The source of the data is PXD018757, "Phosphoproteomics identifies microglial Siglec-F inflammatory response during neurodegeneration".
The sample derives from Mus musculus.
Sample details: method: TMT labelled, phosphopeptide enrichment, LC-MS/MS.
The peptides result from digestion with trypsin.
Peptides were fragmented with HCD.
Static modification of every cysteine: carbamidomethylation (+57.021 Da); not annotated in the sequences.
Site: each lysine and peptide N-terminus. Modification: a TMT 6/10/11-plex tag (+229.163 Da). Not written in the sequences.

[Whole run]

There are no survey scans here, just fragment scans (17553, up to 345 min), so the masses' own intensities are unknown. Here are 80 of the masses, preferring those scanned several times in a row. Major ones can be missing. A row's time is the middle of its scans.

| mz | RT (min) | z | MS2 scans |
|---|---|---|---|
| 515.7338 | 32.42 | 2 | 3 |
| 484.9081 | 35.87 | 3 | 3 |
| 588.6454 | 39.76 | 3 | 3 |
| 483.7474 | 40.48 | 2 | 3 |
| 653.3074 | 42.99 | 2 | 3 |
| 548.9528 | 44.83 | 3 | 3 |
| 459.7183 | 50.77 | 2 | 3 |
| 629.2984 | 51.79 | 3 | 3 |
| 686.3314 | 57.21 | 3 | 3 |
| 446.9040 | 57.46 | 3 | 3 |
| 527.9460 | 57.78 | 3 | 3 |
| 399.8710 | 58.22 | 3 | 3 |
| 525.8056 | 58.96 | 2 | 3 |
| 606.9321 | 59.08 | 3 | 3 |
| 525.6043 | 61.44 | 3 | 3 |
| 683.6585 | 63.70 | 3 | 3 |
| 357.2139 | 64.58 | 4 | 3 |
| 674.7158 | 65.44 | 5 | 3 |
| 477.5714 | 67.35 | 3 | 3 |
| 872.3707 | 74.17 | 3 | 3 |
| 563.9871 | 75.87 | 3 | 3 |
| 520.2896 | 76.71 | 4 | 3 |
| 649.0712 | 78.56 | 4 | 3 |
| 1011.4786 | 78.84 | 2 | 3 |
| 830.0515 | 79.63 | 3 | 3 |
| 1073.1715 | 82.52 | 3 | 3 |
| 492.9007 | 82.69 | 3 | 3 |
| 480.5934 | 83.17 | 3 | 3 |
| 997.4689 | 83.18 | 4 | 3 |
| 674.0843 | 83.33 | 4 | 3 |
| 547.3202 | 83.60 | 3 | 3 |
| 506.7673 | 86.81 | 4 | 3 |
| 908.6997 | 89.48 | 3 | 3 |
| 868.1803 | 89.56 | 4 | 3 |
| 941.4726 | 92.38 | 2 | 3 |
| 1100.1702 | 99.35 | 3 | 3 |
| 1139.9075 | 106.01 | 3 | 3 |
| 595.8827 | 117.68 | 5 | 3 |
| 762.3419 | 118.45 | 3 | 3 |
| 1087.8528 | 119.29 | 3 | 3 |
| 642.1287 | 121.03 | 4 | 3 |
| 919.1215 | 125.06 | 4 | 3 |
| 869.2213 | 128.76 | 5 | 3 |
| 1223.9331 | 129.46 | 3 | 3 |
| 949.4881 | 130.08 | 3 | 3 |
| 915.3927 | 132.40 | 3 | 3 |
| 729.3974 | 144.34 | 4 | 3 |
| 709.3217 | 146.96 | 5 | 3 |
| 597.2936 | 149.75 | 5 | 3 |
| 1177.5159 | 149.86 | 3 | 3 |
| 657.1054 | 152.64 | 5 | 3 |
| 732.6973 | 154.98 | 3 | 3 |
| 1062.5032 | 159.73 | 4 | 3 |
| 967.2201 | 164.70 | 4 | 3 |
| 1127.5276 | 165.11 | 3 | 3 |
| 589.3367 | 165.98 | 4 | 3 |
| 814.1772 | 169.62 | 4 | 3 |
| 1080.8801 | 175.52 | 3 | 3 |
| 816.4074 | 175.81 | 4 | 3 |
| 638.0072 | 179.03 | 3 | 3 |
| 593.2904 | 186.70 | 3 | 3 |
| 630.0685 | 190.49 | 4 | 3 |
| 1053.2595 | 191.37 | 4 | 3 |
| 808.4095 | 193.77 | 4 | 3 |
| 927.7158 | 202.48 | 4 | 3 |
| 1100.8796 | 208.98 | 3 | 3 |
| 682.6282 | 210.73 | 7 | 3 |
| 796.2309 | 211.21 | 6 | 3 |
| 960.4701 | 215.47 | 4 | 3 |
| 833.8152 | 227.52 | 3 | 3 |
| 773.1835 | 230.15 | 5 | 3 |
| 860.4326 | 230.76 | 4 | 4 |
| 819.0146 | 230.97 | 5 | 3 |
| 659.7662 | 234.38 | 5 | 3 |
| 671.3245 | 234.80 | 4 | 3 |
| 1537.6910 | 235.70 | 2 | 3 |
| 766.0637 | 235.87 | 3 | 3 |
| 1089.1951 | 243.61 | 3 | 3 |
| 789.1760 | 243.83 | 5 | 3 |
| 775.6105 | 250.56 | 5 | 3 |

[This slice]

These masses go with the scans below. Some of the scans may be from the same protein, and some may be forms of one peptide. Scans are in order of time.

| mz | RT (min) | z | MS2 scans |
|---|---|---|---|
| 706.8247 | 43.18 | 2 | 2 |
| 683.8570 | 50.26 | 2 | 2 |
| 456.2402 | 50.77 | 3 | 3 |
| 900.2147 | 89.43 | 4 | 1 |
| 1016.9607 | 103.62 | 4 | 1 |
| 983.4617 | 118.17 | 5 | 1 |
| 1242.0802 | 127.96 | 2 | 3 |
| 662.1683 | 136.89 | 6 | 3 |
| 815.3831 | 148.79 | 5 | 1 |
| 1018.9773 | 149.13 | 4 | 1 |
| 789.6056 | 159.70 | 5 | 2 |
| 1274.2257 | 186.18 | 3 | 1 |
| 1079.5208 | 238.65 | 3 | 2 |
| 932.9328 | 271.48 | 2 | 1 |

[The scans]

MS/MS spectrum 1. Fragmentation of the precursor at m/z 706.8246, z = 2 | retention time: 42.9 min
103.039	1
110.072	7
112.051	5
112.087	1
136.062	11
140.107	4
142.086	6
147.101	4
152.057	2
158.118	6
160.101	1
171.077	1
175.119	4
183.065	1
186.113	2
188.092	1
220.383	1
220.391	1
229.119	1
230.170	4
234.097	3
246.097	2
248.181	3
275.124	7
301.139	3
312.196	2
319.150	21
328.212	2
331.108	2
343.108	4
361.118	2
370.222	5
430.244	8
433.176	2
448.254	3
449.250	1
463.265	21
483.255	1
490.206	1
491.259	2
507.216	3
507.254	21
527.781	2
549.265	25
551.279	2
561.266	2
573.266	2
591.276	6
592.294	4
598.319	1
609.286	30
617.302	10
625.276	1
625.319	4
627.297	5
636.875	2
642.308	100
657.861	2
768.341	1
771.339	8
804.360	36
Fragment annotation:
m/z 175.119: y1
m/z 642.308: y5
m/z 490.206: y7²⁺
m/z 771.339: b4
m/z 625.276: y5-NH3
m/z 110.072: immonium H
m/z 112.087: immonium R-NH3
m/z 230.170: intact tag
Sequence: M[Oxidation]GT[Phospho]RNESHR (prob. 0.50); else M[Oxidation]GTRNES[Phospho]HR (prob. 0.15); else something unlisted (prob. 0.35)

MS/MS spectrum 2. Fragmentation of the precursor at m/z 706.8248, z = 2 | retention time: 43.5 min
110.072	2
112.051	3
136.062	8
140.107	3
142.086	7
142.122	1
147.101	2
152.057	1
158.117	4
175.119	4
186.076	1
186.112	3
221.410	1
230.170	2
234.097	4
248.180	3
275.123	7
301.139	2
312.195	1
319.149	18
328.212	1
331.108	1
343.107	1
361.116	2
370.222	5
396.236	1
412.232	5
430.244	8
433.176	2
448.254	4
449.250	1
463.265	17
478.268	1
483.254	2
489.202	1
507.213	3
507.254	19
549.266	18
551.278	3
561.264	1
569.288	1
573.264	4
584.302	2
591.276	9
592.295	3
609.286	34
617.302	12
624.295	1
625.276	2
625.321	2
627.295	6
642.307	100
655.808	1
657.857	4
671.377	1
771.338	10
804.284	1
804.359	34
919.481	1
Fragment annotation:
m/z 175.119: y1
m/z 624.295: y5-H3PO4
m/z 110.072: immonium H
m/z 230.170: intact tag
Sequence: M[Oxidation]GTRNES[Phospho]HR (prob. 0.35); else M[Oxidation]GT[Phospho]RNESHR (prob. 0.25); else something unlisted (prob. 0.40)

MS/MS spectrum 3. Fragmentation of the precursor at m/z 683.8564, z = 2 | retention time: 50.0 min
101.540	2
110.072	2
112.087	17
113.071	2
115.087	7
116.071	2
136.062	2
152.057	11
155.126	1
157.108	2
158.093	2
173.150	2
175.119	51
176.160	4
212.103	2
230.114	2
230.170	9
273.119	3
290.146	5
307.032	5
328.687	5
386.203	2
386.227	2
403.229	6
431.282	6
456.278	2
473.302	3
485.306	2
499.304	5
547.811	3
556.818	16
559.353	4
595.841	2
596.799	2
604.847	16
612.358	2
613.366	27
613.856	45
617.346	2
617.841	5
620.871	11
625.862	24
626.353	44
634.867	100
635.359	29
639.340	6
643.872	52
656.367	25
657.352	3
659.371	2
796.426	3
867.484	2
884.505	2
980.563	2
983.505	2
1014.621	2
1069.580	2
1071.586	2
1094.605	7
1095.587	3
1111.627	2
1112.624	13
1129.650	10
Fragment annotation:
m/z 175.119: y1
m/z 290.146: y2
m/z 403.229: y3
m/z 613.366: y5
m/z 473.302: b2
m/z 596.799: b8²⁺
m/z 157.108: y1-H2O
m/z 158.093: y1-NH3
m/z 273.119: y2-NH3
m/z 386.203: y3-NH3
m/z 796.426: y7-H3PO4
m/z 456.278: b2-NH3
m/z 656.367: b4-H3PO4
m/z 328.687: b4-H3PO4²⁺
m/z 1094.605: b8-H3PO4
m/z 547.811: b8-H3PO4²⁺
m/z 559.353: a3
m/z 634.867: prec-H3PO4²⁺
m/z 112.087: immonium R-NH3
m/z 230.170: intact tag
Sequence: SRNS[Phospho]PLLDR (prob. 0.99)

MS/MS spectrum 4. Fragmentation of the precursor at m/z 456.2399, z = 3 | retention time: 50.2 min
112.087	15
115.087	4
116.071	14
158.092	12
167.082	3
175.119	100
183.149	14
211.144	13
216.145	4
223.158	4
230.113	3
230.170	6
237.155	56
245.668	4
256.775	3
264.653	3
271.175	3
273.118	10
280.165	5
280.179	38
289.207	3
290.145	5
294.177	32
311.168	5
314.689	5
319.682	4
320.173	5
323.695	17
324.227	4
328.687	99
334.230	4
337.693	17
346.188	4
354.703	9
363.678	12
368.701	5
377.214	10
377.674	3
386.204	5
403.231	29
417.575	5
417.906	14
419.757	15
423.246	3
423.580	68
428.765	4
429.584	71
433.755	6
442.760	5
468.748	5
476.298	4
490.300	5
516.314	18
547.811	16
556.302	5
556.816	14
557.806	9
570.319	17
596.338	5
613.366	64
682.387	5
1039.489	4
The same neutral mass as scan 3, in a different charge state and at about the same time. The peaks in common include scan 3's y1, y2, y3 and y5.
Fragment annotation:
m/z 175.119: y1
m/z 290.145: y2
m/z 403.231: y3
m/z 516.314: y4
m/z 613.366: y5
m/z 237.155: b2²⁺
m/z 294.177: b3²⁺
m/z 377.674: b4²⁺
m/z 158.092: y1-NH3
m/z 273.118: y2-NH3
m/z 386.204: y3-NH3
m/z 596.338: y5-NH3
m/z 682.387: y6-H3PO4
m/z 570.319: b3-NH3
m/z 328.687: b4-H3PO4²⁺
m/z 377.214: b5-H3PO4²⁺
m/z 433.755: b6-H3PO4²⁺
m/z 490.300: b7-H3PO4²⁺
m/z 547.811: b8-H3PO4²⁺
m/z 289.207: a1
m/z 423.580: prec-H3PO4³⁺
m/z 183.149: internal PL-CO
m/z 211.144: internal PL
m/z 324.227: internal PLL
m/z 112.087: immonium R-NH3
m/z 230.170: intact tag
Sequence: SRNS[Phospho]PLLDR (prob. 0.99)

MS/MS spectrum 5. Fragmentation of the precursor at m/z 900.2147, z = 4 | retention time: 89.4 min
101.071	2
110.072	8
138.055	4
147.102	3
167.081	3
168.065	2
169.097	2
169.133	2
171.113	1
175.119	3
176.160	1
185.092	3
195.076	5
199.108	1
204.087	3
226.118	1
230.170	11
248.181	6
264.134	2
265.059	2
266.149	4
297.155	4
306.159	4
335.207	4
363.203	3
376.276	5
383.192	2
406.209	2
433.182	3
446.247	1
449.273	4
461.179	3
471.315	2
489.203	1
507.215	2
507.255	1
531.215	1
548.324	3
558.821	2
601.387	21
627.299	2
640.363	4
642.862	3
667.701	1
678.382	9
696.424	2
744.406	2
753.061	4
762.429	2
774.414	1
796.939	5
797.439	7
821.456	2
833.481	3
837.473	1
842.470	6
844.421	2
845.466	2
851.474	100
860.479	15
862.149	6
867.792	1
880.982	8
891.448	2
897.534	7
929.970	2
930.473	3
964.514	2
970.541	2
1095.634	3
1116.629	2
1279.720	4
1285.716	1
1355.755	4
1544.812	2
Fragment annotation:
m/z 376.276: y1
m/z 601.387: y3
m/z 897.534: y6
m/z 449.273: y6²⁺
m/z 1095.634: y8
m/z 548.324: y8²⁺
m/z 1279.720: y10
m/z 640.363: y10²⁺
m/z 1116.629: b6
m/z 558.821: b6²⁺
m/z 642.862: b8²⁺
m/z 1355.755: b9
m/z 678.382: b9²⁺
m/z 762.429: b11²⁺
m/z 929.970: b14²⁺
m/z 821.456: y14-H3PO4²⁺
m/z 796.939: b12-H3PO4²⁺
m/z 845.466: b13-H3PO4²⁺
m/z 880.982: b14-H3PO4²⁺
m/z 266.149: internal PAP
m/z 297.155: internal PAQ
m/z 383.192: internal PSPT
m/z 461.179: internal PS[Phospho]PV
m/z 101.071: immonium Q
m/z 230.170: intact tag
m/z 797.439: b12-H3PO4²⁺ isotope
m/z 930.473: b14²⁺ isotope
Sequence: AAEEKEPAAPAS[Phospho]PAPS[Phospho]PVPSPTPAQPQK (prob. 0.90)

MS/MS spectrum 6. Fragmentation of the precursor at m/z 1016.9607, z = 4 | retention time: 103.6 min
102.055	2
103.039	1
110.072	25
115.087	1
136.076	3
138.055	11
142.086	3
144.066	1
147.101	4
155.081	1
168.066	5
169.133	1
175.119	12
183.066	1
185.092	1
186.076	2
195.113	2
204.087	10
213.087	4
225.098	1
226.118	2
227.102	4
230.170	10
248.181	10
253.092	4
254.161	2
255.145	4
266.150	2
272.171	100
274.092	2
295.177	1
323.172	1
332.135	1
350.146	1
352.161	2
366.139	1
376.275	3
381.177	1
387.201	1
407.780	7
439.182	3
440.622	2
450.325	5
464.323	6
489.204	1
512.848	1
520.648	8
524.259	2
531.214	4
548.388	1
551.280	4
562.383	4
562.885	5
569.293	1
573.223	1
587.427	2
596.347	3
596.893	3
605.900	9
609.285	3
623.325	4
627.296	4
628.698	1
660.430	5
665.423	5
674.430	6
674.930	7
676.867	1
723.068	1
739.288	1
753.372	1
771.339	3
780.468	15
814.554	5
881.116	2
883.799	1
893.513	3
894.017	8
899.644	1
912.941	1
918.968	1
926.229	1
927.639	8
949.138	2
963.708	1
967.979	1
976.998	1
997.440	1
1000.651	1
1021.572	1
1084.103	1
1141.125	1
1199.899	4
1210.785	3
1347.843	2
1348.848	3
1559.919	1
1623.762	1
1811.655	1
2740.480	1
Fragment annotation: no ion series assigned
Sequence: unidentified

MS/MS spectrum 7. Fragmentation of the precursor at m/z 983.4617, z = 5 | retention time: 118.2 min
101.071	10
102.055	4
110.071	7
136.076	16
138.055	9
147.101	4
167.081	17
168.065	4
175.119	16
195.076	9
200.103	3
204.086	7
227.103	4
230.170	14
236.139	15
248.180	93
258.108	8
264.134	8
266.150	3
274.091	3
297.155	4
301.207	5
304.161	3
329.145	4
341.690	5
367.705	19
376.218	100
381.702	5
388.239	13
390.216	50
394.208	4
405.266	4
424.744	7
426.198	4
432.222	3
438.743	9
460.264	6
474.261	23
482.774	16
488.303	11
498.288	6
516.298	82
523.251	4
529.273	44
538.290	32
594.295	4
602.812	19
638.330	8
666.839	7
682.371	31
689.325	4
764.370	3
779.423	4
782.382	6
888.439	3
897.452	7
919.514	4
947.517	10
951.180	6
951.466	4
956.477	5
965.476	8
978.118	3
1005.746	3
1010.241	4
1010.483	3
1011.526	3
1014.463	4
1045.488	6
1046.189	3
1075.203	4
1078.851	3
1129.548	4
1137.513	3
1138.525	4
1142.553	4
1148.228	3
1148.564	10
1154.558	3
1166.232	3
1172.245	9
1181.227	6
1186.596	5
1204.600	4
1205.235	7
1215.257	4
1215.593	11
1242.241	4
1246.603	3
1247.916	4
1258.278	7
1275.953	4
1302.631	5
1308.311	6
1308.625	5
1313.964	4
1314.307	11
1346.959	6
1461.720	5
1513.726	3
Fragment annotation: no ion series assigned
Sequence: unidentified

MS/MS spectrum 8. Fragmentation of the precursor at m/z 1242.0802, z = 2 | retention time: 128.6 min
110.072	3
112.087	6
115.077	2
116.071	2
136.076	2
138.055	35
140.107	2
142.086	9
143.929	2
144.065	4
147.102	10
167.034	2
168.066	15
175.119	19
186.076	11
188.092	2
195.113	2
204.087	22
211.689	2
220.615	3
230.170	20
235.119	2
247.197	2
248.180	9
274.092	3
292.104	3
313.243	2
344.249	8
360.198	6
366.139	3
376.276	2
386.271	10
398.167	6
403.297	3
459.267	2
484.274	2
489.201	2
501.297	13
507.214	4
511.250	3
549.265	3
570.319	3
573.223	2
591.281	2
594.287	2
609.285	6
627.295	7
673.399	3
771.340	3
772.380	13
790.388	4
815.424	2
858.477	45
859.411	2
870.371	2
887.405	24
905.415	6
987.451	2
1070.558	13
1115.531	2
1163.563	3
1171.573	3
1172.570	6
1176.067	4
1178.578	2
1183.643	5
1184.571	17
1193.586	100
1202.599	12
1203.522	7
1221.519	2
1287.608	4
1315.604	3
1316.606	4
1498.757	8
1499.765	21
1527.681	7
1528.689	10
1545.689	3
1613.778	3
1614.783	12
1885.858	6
Fragment annotation:
m/z 175.119: y1
m/z 360.198: y3
m/z 459.267: y4
m/z 673.399: y6
m/z 858.477: y8
m/z 1070.558: y10
m/z 1183.643: y11
m/z 1498.757: y13
m/z 1613.778: y14
m/z 386.271: b1
m/z 501.297: b2
m/z 484.274: b2-NH3
m/z 570.319: b3-H3PO4
m/z 772.380: b5-H3PO4
m/z 887.405: b6-H3PO4
m/z 1315.604: b9-H3PO4
m/z 1527.681: b11-H3PO4
m/z 398.167: internal PDGQ
m/z 511.250: internal PDGQI
m/z 112.087: immonium R-NH3
m/z 230.170: intact tag
m/z 1316.606: b9-H3PO4 isotope
m/z 1528.689: b11-H3PO4 isotope
Sequence: RDS[Phospho]SDDWEIPDGQITVGQR (prob. 0.60); else RDSS[Phospho]DDWEIPDGQITVGQR (prob. 0.40)

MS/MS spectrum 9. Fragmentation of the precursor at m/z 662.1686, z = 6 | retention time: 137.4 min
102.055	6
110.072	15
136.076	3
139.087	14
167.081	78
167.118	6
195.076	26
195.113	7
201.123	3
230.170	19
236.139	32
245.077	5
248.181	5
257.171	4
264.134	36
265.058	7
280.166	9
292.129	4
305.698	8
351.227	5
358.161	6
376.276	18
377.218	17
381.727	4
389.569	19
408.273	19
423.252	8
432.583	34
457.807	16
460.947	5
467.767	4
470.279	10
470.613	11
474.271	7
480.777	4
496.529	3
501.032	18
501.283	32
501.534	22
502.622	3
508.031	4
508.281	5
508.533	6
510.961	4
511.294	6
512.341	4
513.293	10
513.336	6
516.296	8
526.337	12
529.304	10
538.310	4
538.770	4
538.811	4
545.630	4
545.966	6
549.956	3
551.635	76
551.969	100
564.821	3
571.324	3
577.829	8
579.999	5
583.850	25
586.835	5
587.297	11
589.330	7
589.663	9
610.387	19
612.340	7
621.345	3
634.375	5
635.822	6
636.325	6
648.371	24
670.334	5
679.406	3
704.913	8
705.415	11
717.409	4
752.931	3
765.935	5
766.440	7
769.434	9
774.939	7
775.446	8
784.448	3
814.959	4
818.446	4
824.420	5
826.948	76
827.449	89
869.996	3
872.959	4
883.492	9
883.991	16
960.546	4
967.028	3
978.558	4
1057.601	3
Fragment annotation: no ion series assigned
Sequence: no peptide assigned

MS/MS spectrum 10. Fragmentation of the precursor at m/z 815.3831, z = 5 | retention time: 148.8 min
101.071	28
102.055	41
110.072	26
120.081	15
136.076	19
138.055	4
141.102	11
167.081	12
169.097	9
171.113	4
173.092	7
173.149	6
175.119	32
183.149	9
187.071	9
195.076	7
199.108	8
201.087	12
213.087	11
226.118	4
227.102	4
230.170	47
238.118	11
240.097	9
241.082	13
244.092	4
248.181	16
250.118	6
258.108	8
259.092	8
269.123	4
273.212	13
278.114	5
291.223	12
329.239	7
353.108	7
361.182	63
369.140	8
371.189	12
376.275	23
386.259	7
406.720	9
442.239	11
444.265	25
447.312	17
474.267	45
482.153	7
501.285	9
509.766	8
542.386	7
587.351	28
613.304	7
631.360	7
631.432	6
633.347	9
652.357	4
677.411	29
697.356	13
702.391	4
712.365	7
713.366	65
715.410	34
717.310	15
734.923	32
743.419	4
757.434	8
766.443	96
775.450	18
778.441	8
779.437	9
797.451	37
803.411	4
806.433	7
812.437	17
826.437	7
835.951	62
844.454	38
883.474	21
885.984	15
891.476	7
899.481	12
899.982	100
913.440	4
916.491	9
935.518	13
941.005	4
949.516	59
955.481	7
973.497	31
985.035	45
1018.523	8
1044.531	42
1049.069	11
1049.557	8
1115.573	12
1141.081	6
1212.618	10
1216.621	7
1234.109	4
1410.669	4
Fragment annotation:
m/z 175.119: y1
m/z 361.182: y3
m/z 474.267: y4
m/z 587.351: y5
m/z 715.410: y6
m/z 844.454: y7
m/z 973.497: y8
m/z 1044.531: y9
m/z 1115.573: y10
m/z 1212.618: y11
m/z 329.239: b1
m/z 444.265: b2
m/z 501.285: b3
m/z 713.366: b5
m/z 812.437: b6
m/z 883.474: b7
m/z 677.411: b9²⁺
m/z 734.923: b10²⁺
m/z 778.441: b11²⁺
m/z 835.951: b12²⁺
m/z 899.982: b13²⁺
m/z 949.516: b14²⁺
m/z 985.035: b15²⁺
m/z 1049.069: b16²⁺
m/z 826.437: y7-H2O
m/z 955.481: y8-H2O
m/z 891.476: b13-NH3²⁺
m/z 941.005: b14-NH3²⁺
m/z 1141.081: b18-H3PO4²⁺
m/z 141.102: internal PA-CO
m/z 169.097: internal PA
m/z 171.113: internal VA
m/z 173.092: internal AE-CO
m/z 187.071: internal GE
m/z 201.087: internal AE
m/z 213.087: internal PD
m/z 240.097: internal EQ-H2O
m/z 241.082: internal EE-H2O
m/z 244.092: internal DQ
m/z 258.108: internal EQ
m/z 259.092: internal EE
m/z 371.189: internal EQL
m/z 542.386: internal ALK
m/z 101.071: immonium Q
m/z 102.055: immonium E
m/z 230.170: intact tag
Sequence: VDGPDVALKDSDQVAQS[Phospho]DGEES[Phospho]PAAEEQLLGER (prob. 0.99)

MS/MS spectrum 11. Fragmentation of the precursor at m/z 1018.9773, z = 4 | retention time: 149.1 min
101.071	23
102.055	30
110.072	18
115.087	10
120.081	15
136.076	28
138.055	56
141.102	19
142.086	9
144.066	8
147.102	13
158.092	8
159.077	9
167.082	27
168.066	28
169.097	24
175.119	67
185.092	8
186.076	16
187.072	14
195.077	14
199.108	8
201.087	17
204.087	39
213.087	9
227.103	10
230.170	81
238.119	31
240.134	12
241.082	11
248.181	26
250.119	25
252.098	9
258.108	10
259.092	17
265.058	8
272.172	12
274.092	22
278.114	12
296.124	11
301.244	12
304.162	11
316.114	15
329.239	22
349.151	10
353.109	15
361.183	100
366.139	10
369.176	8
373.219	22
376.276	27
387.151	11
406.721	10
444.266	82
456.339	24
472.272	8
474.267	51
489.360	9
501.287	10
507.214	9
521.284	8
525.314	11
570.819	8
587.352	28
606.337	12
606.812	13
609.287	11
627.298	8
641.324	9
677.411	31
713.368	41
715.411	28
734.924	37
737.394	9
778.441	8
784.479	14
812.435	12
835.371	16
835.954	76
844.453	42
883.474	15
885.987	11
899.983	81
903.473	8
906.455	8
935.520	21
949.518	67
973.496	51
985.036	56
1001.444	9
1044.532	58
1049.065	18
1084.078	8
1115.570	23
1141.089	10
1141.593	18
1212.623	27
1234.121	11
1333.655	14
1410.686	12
Same neutral mass as scan 10, at another charge and at about the same time. Recurring here: that scan's y4, y5, y6, y7, y8, y9, y10 and y11.
Fragment annotation:
m/z 175.119: y1
m/z 304.162: y2
m/z 361.183: y3
m/z 474.267: y4
m/z 587.352: y5
m/z 715.411: y6
m/z 844.453: y7
m/z 973.496: y8
m/z 1044.532: y9
m/z 1115.570: y10
m/z 1212.623: y11
m/z 606.812: y11²⁺
m/z 329.239: b1
m/z 444.266: b2
m/z 501.287: b3
m/z 713.368: b5
m/z 812.435: b6
m/z 883.474: b7
m/z 677.411: b9²⁺
m/z 734.924: b10²⁺
m/z 778.441: b11²⁺
m/z 835.954: b12²⁺
m/z 899.983: b13²⁺
m/z 949.518: b14²⁺
m/z 985.036: b15²⁺
m/z 1049.065: b16²⁺
m/z 158.092: y1-NH3
m/z 641.324: y12-H3PO4²⁺
m/z 1410.686: y13-H3PO4
m/z 1141.089: b18-H3PO4²⁺
m/z 1234.121: b20-H3PO4²⁺
m/z 301.244: a1
m/z 141.102: internal PA-CO
m/z 159.077: internal GE-CO
m/z 169.097: internal PA
m/z 185.092: internal PD-CO
m/z 187.072: internal GE
m/z 201.087: internal AE
m/z 213.087: internal PD
m/z 240.134: internal PAA
m/z 241.082: internal EE-H2O
m/z 258.108: internal EQ
m/z 259.092: internal EE
m/z 265.058: internal S[Phospho]P
m/z 316.114: internal GEE
m/z 369.176: internal GPDV
m/z 387.151: internal EEQ
m/z 101.071: immonium Q
m/z 102.055: immonium E
m/z 230.170: intact tag
m/z 1141.593: b18-H3PO4²⁺ isotope
Sequence: VDGPDVALKDSDQVAQS[Phospho]DGEES[Phospho]PAAEEQLLGER (prob. 0.99)

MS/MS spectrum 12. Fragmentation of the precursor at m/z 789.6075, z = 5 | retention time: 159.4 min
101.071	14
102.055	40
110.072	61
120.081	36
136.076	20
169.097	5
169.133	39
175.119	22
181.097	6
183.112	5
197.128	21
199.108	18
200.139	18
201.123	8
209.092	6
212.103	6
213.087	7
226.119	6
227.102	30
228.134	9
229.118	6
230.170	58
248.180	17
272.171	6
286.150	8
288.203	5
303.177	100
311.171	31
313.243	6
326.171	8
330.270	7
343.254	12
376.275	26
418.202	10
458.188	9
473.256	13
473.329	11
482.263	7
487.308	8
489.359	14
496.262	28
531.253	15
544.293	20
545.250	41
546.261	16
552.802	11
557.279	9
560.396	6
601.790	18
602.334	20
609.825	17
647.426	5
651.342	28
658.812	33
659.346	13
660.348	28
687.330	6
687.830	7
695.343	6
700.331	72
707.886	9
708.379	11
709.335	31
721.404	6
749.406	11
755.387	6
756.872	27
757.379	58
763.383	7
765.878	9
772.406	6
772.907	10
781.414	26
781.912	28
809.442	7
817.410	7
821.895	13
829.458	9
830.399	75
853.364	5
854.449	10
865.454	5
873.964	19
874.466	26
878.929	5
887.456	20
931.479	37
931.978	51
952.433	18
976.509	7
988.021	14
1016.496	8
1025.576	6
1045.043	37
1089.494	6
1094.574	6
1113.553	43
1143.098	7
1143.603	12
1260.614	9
Fragment annotation:
m/z 175.119: y1
m/z 303.177: y2
m/z 418.202: y3
m/z 546.261: y4
m/z 659.346: y5
m/z 887.456: y7
m/z 1016.496: y8
m/z 1113.553: y9
m/z 557.279: y9²⁺
m/z 1260.614: y10
m/z 809.442: y11²⁺
m/z 873.964: y12²⁺
m/z 931.479: y13²⁺
m/z 988.021: y14²⁺
m/z 1045.043: y15²⁺
m/z 1094.574: y16²⁺
m/z 1143.098: y17²⁺
m/z 853.364: b6
m/z 952.433: b7
m/z 1089.494: b8
m/z 545.250: b8²⁺
m/z 601.790: b9²⁺
m/z 658.812: b10²⁺
m/z 709.335: b11²⁺
m/z 765.878: b12²⁺
m/z 830.399: b13²⁺
m/z 878.929: b14²⁺
m/z 286.150: y2-NH3
m/z 865.454: y12-NH3²⁺
m/z 473.256: b3-H3PO4
m/z 544.293: b4-H3PO4
m/z 755.387: b6-H3PO4
m/z 854.449: b7-H3PO4
m/z 496.262: b8-H3PO4²⁺
m/z 552.802: b9-H3PO4²⁺
m/z 609.825: b10-H3PO4²⁺
m/z 660.348: b11-H3PO4²⁺
m/z 700.331: b11-H2O²⁺
m/z 756.872: b12-H2O²⁺
m/z 781.414: b13-H3PO4²⁺
m/z 169.097: internal AP
m/z 169.133: internal PV-CO
m/z 197.128: internal PV
m/z 199.108: internal EP-CO
m/z 200.139: internal IN-CO
m/z 201.123: internal ID-CO
m/z 209.092: internal EP-H2O
m/z 212.103: internal PN
m/z 227.102: internal EP
m/z 228.134: internal IN
m/z 229.118: internal ID
m/z 311.171: internal PNV
m/z 326.171: internal EPV
m/z 487.308: internal EK
m/z 602.334: internal DEK
m/z 749.406: internal DEKF
m/z 101.071: immonium Q
m/z 102.055: immonium E
m/z 110.072: immonium H
m/z 120.081: immonium F
m/z 230.170: intact tag
m/z 781.912: b13-H3PO4²⁺ isotope
m/z 874.466: y12²⁺ isotope
m/z 931.978: y13²⁺ isotope
m/z 1143.603: y17²⁺ isotope
Sequence: SSS[Phospho]APNVHINTIEPVNIDEKFPEVELQDQR (prob. 0.40); else S[Phospho]SSAPNVHINTIEPVNIDEKFPEVELQDQR (prob. 0.30); else SS[Phospho]SAPNVHINTIEPVNIDEKFPEVELQDQR (prob. 0.25)

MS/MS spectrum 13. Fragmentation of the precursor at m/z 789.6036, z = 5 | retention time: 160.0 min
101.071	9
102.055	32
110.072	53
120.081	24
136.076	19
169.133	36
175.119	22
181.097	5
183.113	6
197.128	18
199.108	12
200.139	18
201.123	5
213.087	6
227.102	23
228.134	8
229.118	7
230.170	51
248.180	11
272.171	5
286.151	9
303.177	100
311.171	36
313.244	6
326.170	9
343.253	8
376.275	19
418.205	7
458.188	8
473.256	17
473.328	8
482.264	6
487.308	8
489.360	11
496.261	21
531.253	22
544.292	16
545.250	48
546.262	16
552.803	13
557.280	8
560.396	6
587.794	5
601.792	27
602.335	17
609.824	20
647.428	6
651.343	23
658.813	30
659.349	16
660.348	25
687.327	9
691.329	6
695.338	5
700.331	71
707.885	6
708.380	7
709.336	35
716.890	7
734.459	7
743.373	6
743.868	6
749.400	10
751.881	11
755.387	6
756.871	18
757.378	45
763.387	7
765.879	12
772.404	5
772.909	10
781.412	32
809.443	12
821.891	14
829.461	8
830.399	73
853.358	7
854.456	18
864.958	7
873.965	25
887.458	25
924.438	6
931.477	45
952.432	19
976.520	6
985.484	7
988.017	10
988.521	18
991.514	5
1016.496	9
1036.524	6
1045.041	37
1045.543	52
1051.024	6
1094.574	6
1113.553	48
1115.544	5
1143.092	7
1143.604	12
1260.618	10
Fragment annotation:
m/z 175.119: y1
m/z 303.177: y2
m/z 418.205: y3
m/z 546.262: y4
m/z 659.349: y5
m/z 887.458: y7
m/z 1016.496: y8
m/z 1113.553: y9
m/z 557.280: y9²⁺
m/z 1260.618: y10
m/z 809.443: y11²⁺
m/z 873.965: y12²⁺
m/z 931.477: y13²⁺
m/z 988.017: y14²⁺
m/z 1045.041: y15²⁺
m/z 1094.574: y16²⁺
m/z 1143.092: y17²⁺
m/z 853.358: b6
m/z 952.432: b7
m/z 545.250: b8²⁺
m/z 601.792: b9²⁺
m/z 658.813: b10²⁺
m/z 709.336: b11²⁺
m/z 765.879: b12²⁺
m/z 830.399: b13²⁺
m/z 985.484: b16²⁺
m/z 286.151: y2-NH3
m/z 864.958: y12-H2O²⁺
m/z 1036.524: y15-NH3²⁺
m/z 473.256: b3-H3PO4
m/z 544.292: b4-H3PO4
m/z 755.387: b6-H3PO4
m/z 854.456: b7-H3PO4
m/z 991.514: b8-H3PO4
m/z 496.261: b8-H3PO4²⁺
m/z 552.803: b9-H3PO4²⁺
m/z 609.824: b10-H3PO4²⁺
m/z 660.348: b11-H3PO4²⁺
m/z 700.331: b11-H2O²⁺
m/z 716.890: b12-H3PO4²⁺
m/z 756.871: b12-H2O²⁺
m/z 781.412: b13-H3PO4²⁺
m/z 821.891: b13-NH3²⁺
m/z 924.438: a7
m/z 169.133: internal PV-CO
m/z 197.128: internal PV
m/z 199.108: internal EP-CO
m/z 200.139: internal IN-CO
m/z 201.123: internal ID-CO
m/z 227.102: internal EP
m/z 228.134: internal IN
m/z 229.118: internal ID
m/z 311.171: internal PNV
m/z 326.170: internal EPV
m/z 487.308: internal EK
m/z 602.335: internal DEK
m/z 749.400: internal DEKF
m/z 101.071: immonium Q
m/z 102.055: immonium E
m/z 110.072: immonium H
m/z 120.081: immonium F
m/z 230.170: intact tag
m/z 988.521: y14²⁺ isotope
m/z 1045.543: y15²⁺ isotope
Sequence: S[Phospho]SSAPNVHINTIEPVNIDEKFPEVELQDQR (prob. 0.40); else SSS[Phospho]APNVHINTIEPVNIDEKFPEVELQDQR (prob. 0.35); else SS[Phospho]SAPNVHINTIEPVNIDEKFPEVELQDQR (prob. 0.25)

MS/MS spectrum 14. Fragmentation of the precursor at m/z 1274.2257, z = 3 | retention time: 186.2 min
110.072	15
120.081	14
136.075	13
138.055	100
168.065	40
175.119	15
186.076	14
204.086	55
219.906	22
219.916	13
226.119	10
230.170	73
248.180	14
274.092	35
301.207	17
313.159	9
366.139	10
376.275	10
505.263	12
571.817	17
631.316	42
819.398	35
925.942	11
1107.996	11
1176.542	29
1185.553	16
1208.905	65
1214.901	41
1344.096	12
Fragment annotation: no ion series assigned
Sequence: unidentified

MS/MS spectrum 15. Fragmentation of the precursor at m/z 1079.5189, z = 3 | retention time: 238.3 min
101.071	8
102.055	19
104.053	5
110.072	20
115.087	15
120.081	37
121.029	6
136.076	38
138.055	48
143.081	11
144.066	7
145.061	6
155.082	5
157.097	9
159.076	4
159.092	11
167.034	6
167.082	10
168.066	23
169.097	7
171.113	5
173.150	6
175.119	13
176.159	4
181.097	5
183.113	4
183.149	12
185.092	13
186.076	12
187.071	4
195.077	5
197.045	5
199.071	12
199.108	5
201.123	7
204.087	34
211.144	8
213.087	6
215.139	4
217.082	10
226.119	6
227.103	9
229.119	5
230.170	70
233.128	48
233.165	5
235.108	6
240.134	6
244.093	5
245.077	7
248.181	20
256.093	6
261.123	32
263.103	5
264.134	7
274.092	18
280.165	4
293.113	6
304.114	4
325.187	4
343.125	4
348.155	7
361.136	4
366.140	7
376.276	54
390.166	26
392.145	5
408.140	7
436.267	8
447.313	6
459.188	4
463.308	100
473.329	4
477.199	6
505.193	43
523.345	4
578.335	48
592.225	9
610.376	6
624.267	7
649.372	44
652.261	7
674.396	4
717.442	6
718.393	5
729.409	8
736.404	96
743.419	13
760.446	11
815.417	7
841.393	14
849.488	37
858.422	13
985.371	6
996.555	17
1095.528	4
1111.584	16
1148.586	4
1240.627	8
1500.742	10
Fragment annotation: no ion series assigned
Sequence: unassigned

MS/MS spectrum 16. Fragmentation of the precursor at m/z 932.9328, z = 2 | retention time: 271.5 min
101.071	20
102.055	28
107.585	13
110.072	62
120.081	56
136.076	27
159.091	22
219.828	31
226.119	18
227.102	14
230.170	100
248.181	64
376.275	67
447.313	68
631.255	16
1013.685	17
Fragment annotation: no ion series assigned
Sequence: not identified

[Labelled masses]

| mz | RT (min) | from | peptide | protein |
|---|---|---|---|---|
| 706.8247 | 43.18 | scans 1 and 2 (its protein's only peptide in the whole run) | M[Oxidation]GT[Phospho]RNESHR (uncertain) | Spi1, if the peptide is right (rests on one peptide) |
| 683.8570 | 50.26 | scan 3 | SRNS[Phospho]PLLDR | Mark2 |
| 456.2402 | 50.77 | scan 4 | SRNS[Phospho]PLLDR | Mark2 |
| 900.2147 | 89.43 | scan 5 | AAEEKEPAAPAS[Phospho]PAPS[Phospho]PVPSPTPAQPQK | Map7d1 |
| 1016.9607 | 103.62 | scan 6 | unlabelled | - |
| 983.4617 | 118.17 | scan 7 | unlabelled | - |
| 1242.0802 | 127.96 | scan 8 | RDS[Phospho]SDDWEIPDGQITVGQR (site uncertain) | Braf (or a close relative) |
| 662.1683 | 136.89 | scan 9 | unlabelled | - |
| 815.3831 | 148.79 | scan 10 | VDGPDVALKDSDQVAQS[Phospho]DGEES[Phospho]PAAEEQLLGER | Sec31a |
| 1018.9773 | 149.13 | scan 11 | VDGPDVALKDSDQVAQS[Phospho]DGEES[Phospho]PAAEEQLLGER | Sec31a |
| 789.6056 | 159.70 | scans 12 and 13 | SSS[Phospho]APNVHINTIEPVNIDEKFPEVELQDQR (site uncertain) | Braf |
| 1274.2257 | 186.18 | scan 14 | unlabelled | - |
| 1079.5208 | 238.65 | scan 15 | unlabelled | - |
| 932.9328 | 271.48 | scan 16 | unlabelled | - |

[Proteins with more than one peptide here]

- Scans 8, 12 and 13: 2 peptides of Isoform 1 of Serine/threonine-protein kinase B-raf (Braf, P28028-1). These scans cover residues 346-375 and 481-499 of its 804 residues. 1 of the peptides could also come from a close relative.